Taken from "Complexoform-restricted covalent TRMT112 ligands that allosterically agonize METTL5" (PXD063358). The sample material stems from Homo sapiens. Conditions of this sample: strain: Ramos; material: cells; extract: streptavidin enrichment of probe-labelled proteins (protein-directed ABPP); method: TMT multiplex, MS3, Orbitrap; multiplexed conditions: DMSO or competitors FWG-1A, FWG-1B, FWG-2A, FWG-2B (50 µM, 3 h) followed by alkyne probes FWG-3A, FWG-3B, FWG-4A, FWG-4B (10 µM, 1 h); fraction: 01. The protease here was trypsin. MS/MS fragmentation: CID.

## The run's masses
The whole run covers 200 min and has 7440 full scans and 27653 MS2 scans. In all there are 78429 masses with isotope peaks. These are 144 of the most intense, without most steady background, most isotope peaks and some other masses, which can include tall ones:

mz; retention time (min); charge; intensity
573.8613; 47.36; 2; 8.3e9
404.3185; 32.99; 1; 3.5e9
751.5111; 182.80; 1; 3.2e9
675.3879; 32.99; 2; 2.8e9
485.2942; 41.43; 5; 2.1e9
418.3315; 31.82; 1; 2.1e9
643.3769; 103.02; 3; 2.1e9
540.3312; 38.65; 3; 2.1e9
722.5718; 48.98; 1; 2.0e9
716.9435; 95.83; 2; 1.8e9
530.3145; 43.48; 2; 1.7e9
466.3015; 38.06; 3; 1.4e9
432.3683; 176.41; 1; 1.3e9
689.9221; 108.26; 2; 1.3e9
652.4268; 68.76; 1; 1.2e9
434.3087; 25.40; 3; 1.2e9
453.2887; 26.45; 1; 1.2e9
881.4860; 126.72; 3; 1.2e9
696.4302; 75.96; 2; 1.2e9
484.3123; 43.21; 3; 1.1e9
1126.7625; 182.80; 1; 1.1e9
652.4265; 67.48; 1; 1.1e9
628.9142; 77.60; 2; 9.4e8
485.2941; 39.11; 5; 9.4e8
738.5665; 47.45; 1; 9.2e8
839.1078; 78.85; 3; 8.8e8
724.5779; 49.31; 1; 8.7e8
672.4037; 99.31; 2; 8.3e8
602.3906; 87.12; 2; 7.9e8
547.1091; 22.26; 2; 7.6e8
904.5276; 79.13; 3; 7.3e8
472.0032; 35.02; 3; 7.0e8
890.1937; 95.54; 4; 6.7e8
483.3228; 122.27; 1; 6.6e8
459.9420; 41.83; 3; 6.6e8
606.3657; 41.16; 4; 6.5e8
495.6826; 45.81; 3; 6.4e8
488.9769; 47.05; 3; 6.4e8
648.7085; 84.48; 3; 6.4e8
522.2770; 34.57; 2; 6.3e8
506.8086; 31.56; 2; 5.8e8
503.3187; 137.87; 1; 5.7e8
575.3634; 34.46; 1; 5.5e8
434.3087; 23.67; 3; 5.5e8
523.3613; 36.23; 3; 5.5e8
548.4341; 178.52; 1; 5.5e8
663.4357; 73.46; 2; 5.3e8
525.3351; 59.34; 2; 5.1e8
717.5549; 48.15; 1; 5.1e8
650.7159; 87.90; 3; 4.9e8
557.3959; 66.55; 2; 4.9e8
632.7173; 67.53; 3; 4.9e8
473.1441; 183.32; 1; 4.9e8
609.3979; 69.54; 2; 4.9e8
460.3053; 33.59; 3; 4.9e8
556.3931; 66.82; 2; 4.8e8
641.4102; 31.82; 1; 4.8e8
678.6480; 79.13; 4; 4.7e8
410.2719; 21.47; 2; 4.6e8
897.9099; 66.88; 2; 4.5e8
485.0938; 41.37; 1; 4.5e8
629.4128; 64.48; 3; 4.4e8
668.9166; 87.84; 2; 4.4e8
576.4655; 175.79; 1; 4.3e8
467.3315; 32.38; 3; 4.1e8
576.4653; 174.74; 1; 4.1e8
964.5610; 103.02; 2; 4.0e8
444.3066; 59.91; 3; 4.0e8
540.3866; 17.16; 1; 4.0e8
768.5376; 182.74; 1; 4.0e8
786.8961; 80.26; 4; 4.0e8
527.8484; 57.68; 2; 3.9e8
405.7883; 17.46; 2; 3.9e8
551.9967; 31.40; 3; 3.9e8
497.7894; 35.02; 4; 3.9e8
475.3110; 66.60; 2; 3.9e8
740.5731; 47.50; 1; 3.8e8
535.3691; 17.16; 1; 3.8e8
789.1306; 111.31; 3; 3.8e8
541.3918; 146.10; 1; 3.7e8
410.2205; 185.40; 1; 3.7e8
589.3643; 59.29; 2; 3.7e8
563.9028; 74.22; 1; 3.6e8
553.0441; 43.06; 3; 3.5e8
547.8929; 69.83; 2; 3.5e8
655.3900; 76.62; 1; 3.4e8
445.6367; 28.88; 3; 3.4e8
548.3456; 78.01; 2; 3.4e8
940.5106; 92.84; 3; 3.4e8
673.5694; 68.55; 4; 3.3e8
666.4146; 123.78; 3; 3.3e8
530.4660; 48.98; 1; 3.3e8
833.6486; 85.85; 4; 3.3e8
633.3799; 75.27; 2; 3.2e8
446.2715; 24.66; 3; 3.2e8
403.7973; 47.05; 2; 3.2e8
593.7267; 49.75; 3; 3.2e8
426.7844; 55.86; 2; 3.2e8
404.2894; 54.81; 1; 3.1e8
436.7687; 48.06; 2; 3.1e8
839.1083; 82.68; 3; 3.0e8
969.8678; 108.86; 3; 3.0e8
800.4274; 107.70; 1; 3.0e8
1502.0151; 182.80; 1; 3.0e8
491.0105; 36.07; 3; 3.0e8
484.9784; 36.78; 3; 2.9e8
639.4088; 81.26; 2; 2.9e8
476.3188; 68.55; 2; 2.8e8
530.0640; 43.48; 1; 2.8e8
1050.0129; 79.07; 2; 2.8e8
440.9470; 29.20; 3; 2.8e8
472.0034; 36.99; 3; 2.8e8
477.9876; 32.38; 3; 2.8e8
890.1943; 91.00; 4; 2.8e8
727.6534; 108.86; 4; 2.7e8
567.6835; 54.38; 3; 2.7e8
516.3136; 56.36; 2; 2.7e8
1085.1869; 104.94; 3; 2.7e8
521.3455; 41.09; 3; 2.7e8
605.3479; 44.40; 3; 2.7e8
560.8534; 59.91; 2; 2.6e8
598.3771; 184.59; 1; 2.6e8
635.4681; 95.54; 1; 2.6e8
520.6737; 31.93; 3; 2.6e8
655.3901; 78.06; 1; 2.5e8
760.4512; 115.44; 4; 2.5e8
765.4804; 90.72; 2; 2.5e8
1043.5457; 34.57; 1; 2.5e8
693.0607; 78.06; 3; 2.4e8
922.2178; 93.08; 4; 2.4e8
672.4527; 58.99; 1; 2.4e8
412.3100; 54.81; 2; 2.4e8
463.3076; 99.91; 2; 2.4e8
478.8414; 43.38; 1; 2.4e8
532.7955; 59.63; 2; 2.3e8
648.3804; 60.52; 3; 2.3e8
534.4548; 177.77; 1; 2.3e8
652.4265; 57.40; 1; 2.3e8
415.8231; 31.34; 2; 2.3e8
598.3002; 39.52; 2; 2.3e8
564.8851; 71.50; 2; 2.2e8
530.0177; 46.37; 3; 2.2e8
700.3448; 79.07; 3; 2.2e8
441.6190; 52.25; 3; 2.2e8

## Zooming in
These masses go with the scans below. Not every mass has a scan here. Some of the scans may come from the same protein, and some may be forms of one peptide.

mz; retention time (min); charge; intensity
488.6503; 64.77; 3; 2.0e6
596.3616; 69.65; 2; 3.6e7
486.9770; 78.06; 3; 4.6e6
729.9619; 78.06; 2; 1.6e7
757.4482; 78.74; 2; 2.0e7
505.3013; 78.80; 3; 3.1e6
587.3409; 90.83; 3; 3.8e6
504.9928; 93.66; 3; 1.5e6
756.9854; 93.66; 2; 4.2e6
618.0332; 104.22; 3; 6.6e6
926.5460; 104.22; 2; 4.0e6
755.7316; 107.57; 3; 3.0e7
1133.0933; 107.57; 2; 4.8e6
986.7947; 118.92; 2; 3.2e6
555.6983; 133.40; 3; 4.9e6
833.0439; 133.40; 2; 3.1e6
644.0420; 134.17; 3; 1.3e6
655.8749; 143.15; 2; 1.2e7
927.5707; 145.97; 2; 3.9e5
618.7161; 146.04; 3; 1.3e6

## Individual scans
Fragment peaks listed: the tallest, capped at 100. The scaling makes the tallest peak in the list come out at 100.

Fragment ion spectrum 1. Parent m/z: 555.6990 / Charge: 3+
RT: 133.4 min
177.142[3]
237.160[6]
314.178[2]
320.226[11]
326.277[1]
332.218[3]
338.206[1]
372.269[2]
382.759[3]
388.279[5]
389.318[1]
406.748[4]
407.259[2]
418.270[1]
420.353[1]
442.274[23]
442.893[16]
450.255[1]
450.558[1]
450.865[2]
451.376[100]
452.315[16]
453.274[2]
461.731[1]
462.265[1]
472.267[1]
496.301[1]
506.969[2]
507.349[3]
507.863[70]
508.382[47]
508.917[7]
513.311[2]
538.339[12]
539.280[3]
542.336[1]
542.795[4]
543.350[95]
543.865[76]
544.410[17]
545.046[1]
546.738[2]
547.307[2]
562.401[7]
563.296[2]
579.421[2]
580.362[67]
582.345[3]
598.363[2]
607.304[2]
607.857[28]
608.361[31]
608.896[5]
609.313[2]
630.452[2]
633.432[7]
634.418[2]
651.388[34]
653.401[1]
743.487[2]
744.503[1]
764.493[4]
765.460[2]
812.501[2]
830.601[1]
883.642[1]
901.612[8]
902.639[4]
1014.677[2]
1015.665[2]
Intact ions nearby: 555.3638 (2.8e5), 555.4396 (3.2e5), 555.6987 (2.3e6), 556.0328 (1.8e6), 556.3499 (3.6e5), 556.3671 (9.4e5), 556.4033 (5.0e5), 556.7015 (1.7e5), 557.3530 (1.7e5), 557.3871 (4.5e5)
Proposed sequence: [+304.2071]-LLVLSALAEK[+304.2071] (0.99)
Source protein: tRNA (guanosine(18)-2'-O)-methyltransferase TARBP1 (TARBP1, Q13395)
Assigned peaks: y(4)++ = 382.759, y(5)++ = 418.270, y(6)-NH3++ = 453.274, y(2) = 580.362, b(3) = 630.452, y(3) = 651.388, y(4) = 764.493, b(5) = 830.601, b(6) = 901.612, b(7) = 1014.677, b(7) M+1 = 1015.665

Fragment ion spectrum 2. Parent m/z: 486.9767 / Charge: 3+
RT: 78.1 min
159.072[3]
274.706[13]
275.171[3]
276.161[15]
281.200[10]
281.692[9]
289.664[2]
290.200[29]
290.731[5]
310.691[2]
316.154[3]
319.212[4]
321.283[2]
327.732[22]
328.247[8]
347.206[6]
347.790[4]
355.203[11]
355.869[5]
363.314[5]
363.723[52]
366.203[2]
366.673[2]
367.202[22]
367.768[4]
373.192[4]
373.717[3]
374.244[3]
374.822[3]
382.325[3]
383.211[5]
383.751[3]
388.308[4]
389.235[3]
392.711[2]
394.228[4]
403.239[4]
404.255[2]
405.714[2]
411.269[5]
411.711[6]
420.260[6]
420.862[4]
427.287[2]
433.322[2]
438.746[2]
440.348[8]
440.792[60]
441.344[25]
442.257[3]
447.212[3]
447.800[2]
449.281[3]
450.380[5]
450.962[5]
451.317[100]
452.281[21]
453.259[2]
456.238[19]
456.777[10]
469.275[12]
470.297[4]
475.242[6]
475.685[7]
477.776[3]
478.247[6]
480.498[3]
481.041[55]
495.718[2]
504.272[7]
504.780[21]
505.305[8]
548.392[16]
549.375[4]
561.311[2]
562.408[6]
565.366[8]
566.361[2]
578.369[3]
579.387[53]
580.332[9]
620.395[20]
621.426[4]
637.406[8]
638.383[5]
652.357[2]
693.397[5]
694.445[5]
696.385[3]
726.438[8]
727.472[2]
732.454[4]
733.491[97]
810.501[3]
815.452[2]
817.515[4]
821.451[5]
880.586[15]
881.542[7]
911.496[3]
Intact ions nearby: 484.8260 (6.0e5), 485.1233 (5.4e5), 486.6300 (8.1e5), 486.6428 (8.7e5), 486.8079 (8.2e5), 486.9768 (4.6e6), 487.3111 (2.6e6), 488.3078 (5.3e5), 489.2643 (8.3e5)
Proposed sequence: [+304.2071]-TTLLFQK[+304.2071] (0.85)
Source protein: Proto-oncogene c-Rel (REL, Q04864)
Assigned peaks: y(2)++ = 290.200, y(3)-NH3++ = 355.203, y(3)++ = 363.723, int LLF = 374.244, y(4)++ = 420.260, y(1) = 451.317, y(2) = 579.387, b(3) = 620.395, y(3) = 726.438, b(4) = 733.491

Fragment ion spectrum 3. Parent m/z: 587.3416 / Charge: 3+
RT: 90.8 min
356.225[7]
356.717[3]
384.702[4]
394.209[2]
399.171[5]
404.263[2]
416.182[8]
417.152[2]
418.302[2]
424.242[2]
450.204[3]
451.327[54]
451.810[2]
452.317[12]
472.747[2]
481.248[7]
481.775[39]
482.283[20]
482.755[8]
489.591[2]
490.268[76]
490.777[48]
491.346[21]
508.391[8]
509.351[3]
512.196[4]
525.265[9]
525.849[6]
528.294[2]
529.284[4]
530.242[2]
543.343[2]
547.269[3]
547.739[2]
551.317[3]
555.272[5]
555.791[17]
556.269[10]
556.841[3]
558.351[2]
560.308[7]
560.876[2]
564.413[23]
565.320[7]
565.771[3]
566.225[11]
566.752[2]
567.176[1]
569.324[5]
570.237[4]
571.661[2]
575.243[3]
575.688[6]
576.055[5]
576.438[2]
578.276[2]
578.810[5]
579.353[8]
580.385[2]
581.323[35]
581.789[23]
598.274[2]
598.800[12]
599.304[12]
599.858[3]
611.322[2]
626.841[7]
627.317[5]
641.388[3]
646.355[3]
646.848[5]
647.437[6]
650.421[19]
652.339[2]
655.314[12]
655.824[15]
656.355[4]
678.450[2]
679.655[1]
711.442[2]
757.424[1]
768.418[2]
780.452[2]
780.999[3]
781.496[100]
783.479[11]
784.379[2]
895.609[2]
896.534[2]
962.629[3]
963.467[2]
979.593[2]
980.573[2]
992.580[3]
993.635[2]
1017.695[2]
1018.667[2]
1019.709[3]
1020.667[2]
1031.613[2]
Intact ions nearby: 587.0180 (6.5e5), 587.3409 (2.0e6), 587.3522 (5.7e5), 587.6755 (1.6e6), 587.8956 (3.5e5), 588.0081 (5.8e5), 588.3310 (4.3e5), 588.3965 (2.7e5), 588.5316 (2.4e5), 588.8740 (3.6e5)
Proposed sequence: [+304.2071]-VFVMPNGM[+15.9949]LK[+304.2071] (0.98)
Source protein: Proteasome activator complex subunit 3 (PSME3, P61289)
Assigned peaks: y(3)++ = 356.225, y(1) = 451.327, y(6)-NH3++ = 481.775, y(6)-NH3++ M+1 = 482.283, y(6)++ = 490.268, y(6)++ M+1 = 490.777, y(7)-NH3++ = 547.269, y(7)++ = 555.791, y(2) = 564.413, precursor-H2O+++ = 581.323, y(3)-CH4SO = 647.437, b(3) = 650.421, y(3) = 711.442, y(6) = 979.593, b(6) = 992.580

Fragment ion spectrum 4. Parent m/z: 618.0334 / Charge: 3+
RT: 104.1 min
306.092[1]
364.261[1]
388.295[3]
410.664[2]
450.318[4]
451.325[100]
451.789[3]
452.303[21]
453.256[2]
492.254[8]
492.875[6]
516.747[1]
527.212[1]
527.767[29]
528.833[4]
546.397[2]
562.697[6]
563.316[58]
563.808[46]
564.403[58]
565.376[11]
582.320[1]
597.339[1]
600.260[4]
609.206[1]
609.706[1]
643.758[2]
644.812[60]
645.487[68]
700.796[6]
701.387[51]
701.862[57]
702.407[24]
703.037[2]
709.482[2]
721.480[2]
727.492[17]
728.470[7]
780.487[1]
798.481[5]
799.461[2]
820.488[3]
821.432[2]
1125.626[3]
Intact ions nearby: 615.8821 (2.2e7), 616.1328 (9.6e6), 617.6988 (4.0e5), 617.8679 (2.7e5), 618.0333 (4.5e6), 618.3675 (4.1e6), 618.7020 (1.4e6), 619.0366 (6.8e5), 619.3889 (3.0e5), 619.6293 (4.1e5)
Proposed sequence: [+304.2071]-YGPVVYAAYLK[+304.2071] (0.99)
Source protein: Regulator of G-protein signaling 13 (RGS13, O14921)
Assigned peaks: y(1) = 451.325, y(2)-H2O = 546.397, y(2) = 564.403, y(3) = 727.492, y(4)-H2O = 780.487, y(4) = 798.481, b(5) = 820.488, b(8) = 1125.626

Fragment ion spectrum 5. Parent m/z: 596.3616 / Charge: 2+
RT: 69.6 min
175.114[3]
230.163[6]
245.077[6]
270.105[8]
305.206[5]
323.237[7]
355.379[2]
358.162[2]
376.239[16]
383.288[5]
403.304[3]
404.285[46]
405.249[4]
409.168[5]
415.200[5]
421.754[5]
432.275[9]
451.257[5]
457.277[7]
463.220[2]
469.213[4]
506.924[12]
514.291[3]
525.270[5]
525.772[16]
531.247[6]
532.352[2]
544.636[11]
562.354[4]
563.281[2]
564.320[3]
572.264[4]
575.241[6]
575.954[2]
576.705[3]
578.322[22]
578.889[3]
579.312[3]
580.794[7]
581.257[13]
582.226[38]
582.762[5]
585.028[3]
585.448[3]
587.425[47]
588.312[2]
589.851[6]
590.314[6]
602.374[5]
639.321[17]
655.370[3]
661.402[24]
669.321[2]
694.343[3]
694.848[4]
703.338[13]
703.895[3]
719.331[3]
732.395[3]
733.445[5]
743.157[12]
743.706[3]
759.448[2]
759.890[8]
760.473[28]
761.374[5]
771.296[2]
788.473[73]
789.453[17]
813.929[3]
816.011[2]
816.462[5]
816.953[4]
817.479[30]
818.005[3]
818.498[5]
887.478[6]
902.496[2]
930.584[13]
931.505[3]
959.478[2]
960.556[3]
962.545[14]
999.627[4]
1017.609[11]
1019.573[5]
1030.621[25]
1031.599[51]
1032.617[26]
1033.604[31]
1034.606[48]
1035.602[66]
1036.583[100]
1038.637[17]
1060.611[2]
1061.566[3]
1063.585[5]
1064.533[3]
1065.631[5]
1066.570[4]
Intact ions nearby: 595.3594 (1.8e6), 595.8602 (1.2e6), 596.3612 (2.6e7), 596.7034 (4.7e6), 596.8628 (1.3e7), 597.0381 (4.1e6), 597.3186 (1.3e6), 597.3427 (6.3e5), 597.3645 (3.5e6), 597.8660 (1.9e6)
Proposed sequence: [+304.2071]-VWAVGLSR (0.99)
Source protein: Antigen peptide transporter 1 (TAP1, Q03518)
Assigned peaks: y(1) = 175.114, b(1) = 404.285, y(5)-NH3 = 514.291, a(2) = 562.354, y(6) = 602.374, b(3) = 661.402, b(4) = 760.473, b(5) = 817.479, b(6) = 930.584, b(7)-H2O = 999.627, b(7) = 1017.609

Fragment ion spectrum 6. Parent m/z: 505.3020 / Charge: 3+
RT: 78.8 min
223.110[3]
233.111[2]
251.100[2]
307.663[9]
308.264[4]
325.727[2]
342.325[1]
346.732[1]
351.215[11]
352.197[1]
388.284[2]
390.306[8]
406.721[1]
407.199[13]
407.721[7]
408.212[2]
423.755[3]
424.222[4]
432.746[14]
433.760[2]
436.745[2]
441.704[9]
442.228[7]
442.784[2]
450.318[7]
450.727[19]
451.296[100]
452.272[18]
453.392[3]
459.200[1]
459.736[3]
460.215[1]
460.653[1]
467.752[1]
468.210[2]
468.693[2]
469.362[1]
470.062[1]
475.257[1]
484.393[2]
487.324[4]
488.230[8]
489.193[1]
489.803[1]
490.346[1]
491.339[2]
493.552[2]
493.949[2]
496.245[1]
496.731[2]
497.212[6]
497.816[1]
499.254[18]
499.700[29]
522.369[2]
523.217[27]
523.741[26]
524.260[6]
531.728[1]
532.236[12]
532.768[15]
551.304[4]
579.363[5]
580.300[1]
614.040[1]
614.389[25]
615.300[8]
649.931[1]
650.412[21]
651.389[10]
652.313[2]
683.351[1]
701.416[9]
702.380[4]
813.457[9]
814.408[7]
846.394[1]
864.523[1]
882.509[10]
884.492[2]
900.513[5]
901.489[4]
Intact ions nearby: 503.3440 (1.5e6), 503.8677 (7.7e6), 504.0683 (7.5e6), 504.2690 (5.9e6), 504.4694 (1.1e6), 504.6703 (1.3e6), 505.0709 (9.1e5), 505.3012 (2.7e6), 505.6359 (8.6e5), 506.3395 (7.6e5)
Proposed sequence: [+304.2071]-FVVYSYK[+304.2071] (0.98)
Source protein: Glia maturation factor gamma (GMFG, O60234)
Assigned peaks: y(3)++ = 351.215, y(4)-NH3++ = 424.222, y(4)++ = 432.746, b(1) = 452.272, y(2) = 614.389, b(3) = 650.412, y(3) = 701.416, b(4) = 813.457, b(5)-H2O = 882.509, b(5) = 900.513

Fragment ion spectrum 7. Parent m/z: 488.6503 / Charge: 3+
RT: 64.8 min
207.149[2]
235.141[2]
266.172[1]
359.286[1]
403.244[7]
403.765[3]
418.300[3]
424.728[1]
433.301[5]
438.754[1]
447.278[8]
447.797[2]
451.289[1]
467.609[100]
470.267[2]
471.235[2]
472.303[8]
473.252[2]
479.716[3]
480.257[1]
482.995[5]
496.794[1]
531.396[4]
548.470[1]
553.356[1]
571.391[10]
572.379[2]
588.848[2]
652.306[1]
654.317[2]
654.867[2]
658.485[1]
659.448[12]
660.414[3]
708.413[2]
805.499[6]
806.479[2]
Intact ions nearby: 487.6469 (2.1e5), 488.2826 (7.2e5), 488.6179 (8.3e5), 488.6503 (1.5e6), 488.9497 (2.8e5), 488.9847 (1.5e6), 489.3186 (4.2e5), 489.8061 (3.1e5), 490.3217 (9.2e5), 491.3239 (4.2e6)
Proposed sequence: [+304.2071]-ILQPHVIALR (0.99)
Source protein: Intermembrane lipid transfer protein VPS13A (VPS13A, Q96RL7)
Assigned peaks: y(7)++ = 403.244, b(1) = 418.300, b(5)-NH3++ = 438.754, b(5)++ = 447.278, b(2) = 531.396, b(7)++ = 553.356, y(5) = 571.391, b(3) = 659.448, y(7) = 805.499

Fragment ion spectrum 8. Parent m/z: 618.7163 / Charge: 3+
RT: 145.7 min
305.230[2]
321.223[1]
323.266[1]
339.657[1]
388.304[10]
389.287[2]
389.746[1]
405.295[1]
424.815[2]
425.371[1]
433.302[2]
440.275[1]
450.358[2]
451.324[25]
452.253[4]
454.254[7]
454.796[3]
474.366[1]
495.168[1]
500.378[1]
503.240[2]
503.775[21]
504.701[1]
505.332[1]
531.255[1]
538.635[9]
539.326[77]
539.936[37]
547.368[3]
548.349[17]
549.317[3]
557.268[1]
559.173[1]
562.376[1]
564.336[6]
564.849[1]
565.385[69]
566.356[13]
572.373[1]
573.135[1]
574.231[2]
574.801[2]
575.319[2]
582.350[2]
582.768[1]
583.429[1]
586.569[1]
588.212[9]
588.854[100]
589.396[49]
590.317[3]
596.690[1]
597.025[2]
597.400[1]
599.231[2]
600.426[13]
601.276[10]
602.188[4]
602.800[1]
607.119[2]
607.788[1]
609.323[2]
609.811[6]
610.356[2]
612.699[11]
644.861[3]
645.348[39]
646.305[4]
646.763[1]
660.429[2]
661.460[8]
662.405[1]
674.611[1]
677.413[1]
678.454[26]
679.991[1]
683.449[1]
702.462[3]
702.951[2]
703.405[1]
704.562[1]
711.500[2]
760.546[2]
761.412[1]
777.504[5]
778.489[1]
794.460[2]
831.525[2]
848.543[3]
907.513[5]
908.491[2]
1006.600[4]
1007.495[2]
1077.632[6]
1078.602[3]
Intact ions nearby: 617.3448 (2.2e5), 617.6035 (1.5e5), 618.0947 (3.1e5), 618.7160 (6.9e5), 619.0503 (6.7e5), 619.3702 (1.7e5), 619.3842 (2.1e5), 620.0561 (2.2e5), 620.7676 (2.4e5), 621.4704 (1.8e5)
Proposed sequence: [+304.2071]-VFENIVAVLNK[+304.2071] (0.99)
Source protein: TNF receptor-associated factor 1 (TRAF1, Q13077)
Assigned peaks: y(1) = 451.324, y(2)-NH3 = 548.349, y(2) = 565.385, precursor-H2O+++ = 612.699, b(3)-H2O = 662.405, y(3) = 678.454, y(4) = 777.504, b(4) = 794.460, y(5)-NH3 = 831.525, y(5) = 848.543, b(5) = 907.513, b(6) = 1006.600, b(7) = 1077.632

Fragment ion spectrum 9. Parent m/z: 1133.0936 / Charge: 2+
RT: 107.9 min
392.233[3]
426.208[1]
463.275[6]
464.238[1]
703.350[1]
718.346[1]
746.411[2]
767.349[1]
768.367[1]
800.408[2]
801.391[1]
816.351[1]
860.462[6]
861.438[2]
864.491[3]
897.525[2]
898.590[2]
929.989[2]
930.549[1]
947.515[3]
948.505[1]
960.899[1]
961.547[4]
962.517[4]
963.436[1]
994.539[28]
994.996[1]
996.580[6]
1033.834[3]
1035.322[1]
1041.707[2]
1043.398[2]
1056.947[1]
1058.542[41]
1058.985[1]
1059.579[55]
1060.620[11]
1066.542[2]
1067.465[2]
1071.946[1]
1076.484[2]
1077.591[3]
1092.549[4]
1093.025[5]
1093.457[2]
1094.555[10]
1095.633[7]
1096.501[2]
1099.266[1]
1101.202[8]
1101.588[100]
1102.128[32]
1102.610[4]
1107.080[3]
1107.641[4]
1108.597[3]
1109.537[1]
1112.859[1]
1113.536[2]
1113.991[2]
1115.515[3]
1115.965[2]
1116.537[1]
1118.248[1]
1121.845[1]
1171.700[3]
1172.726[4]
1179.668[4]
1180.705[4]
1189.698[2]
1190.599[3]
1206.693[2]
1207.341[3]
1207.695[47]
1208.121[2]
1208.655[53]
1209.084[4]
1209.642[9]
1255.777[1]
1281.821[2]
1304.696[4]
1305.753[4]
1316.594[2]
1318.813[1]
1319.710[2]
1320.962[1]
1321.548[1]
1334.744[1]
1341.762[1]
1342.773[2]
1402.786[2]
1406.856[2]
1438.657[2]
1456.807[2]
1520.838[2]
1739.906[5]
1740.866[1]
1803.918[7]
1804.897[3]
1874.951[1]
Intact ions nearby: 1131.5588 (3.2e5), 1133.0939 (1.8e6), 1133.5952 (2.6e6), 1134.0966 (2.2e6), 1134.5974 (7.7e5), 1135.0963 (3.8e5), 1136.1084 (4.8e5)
Proposed sequence: [+304.2071]-SAPWNSFLPPPPPM[+15.9949]PGPR (0.90)
Source protein: Survival motor neuron protein (SMN1, Q16637)
Assigned peaks: b(1) = 392.233, b(2) = 463.275, y(13)++ = 703.350, b(4) = 746.411, b(5) = 860.462, b(6) = 947.515, b(6) M+1 = 948.505, y(10)-CH4SO = 994.539, y(10) = 1058.542, b(7) = 1094.555, y(11)-CH4SO = 1107.641, b(8)-NH3 = 1190.599, b(9) = 1304.696

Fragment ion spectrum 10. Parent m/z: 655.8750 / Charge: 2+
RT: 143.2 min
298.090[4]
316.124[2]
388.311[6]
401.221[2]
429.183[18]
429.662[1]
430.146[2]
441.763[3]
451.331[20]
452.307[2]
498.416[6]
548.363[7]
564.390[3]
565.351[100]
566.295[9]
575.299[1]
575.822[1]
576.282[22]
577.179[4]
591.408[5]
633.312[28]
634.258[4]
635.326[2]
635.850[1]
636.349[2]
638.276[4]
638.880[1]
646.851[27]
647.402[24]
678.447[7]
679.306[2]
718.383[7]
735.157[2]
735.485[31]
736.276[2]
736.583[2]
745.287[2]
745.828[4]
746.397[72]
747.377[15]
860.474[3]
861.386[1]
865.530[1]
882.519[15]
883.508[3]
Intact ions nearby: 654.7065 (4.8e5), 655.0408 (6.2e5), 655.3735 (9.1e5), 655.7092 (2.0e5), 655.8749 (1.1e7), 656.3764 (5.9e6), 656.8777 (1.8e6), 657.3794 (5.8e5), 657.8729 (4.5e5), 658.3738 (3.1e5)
Proposed sequence: [+42.0106]-SWLFGINK[+304.2071] (0.99)
Source protein: ATPase family AAA domain-containing protein 3A (ATAD3A, Q9NVI7)
Assigned peaks: b(2) = 316.124, a(3) = 401.221, y(5)++ = 441.763, y(1) = 451.331, y(2) = 565.351, b(4) = 576.282, b(5) = 633.312, precursor-H2O++ = 646.851, y(3) = 678.447, a(6) = 718.383, y(4) = 735.485, b(6) = 746.397, y(5)-NH3 = 865.530, y(5) = 882.519, y(5) M+1 = 883.508

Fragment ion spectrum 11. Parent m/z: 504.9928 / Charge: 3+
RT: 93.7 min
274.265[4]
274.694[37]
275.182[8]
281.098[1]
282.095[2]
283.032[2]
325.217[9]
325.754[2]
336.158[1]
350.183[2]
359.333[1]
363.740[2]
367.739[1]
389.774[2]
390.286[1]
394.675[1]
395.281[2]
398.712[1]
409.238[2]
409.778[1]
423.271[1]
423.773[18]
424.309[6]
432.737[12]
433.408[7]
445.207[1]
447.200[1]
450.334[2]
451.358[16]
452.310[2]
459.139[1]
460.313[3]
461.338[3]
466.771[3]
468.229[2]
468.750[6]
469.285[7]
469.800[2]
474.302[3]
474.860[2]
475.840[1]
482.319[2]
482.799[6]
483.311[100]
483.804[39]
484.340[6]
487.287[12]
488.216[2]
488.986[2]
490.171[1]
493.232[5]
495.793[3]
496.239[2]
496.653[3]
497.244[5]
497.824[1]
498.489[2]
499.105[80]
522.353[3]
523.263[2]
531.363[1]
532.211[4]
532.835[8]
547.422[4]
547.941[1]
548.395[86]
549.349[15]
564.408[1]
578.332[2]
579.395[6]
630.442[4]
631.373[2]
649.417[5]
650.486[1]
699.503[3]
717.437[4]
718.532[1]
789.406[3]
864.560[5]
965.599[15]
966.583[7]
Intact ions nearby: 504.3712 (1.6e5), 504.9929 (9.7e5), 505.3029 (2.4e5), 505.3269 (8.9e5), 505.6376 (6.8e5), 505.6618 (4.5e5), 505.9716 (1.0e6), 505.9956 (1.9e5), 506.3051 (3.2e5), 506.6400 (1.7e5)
Proposed sequence: [+304.2071]-IIVSFTPK[+304.2071] (0.90)
Source protein: Meiosis regulator and mRNA stability factor 1 (MARF1, Q9Y4F3)
Assigned peaks: y(2)++ = 274.694, y(3)++ = 325.217, y(6)-H2O++ = 482.799, b(2) = 531.363, b(3) = 630.442, y(3) = 649.417, b(5) = 864.560, b(6) = 965.599

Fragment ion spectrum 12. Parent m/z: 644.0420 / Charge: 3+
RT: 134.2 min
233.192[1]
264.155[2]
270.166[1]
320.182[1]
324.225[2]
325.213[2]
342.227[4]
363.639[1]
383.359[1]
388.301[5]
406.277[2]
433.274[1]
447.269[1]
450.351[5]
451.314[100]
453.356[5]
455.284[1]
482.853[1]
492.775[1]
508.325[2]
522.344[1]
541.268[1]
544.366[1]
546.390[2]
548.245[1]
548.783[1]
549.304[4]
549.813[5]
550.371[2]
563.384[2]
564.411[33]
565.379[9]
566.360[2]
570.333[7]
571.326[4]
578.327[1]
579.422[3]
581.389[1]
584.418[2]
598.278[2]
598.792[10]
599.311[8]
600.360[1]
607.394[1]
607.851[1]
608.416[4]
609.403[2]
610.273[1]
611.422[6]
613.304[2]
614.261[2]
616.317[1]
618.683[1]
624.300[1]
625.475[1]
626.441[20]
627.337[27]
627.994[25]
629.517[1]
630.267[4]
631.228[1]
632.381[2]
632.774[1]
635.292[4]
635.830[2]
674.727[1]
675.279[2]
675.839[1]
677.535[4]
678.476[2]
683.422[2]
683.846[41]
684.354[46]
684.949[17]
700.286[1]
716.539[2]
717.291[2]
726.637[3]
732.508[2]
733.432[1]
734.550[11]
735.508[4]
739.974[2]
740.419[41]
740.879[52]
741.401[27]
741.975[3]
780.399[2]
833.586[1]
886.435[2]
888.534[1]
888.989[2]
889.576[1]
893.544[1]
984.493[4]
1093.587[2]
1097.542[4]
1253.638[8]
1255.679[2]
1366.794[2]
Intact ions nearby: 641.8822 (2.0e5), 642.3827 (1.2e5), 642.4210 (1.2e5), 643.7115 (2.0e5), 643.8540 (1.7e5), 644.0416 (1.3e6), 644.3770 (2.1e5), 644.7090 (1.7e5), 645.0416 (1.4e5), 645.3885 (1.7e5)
Proposed sequence: NAGNC[+57.0215]LSPAVIVGLLK[+304.2071] (0.50)
Source protein: D-3-phosphoglycerate dehydrogenase (PHGDH, O43175), if the peptide is right
Assigned peaks: y(1) = 451.314, y(2)-H2O = 546.390, y(8)-NH3++ = 550.371, y(2) = 564.411, y(9)++ = 607.394, b(6) = 630.267, b(7)-NH3 = 700.286, b(7) = 717.291, y(5) = 833.586, b(10) = 984.493, b(11) = 1097.542, b(13) = 1253.638

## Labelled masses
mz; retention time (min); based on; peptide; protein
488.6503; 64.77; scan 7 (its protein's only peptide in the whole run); [+304.2071]-ILQPHVIALR; VPS13A (rests on one peptide)
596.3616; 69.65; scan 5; [+304.2071]-VWAVGLSR; TAP1
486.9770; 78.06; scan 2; [+304.2071]-TTLLFQK[+304.2071]; REL
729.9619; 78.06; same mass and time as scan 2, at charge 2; [+304.2071]-TTLLFQK[+304.2071]; REL
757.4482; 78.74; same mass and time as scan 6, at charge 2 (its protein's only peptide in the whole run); [+304.2071]-FVVYSYK[+304.2071]; GMFG (rests on one peptide)
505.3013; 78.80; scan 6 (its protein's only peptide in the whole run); [+304.2071]-FVVYSYK[+304.2071]; GMFG (rests on one peptide)
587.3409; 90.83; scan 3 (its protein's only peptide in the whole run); [+304.2071]-VFVMPNGM[+15.9949]LK[+304.2071]; PSME3 (rests on one peptide)
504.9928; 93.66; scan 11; [+304.2071]-IIVSFTPK[+304.2071]; MARF1
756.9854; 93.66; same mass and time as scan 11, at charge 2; [+304.2071]-IIVSFTPK[+304.2071]; MARF1
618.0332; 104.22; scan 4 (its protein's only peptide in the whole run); [+304.2071]-YGPVVYAAYLK[+304.2071]; RGS13 (rests on one peptide)
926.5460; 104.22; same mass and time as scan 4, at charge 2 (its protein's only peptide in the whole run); [+304.2071]-YGPVVYAAYLK[+304.2071]; RGS13 (rests on one peptide)
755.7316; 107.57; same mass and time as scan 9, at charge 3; [+304.2071]-SAPWNSFLPPPPPM[+15.9949]PGPR; SMN1
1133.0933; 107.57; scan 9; [+304.2071]-SAPWNSFLPPPPPM[+15.9949]PGPR; SMN1
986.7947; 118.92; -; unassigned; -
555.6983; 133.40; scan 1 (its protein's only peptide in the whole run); [+304.2071]-LLVLSALAEK[+304.2071]; TARBP1 (rests on one peptide)
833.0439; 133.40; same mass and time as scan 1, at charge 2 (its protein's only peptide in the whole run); [+304.2071]-LLVLSALAEK[+304.2071]; TARBP1 (rests on one peptide)
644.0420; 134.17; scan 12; NAGNC[+57.0215]LSPAVIVGLLK[+304.2071] (uncertain); PHGDH, if the peptide is right
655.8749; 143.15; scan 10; [+42.0106]-SWLFGINK[+304.2071]; ATAD3A
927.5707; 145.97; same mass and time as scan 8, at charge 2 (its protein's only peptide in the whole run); [+304.2071]-VFENIVAVLNK[+304.2071]; TRAF1 (rests on one peptide)
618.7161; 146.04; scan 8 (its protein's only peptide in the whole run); [+304.2071]-VFENIVAVLNK[+304.2071]; TRAF1 (rests on one peptide)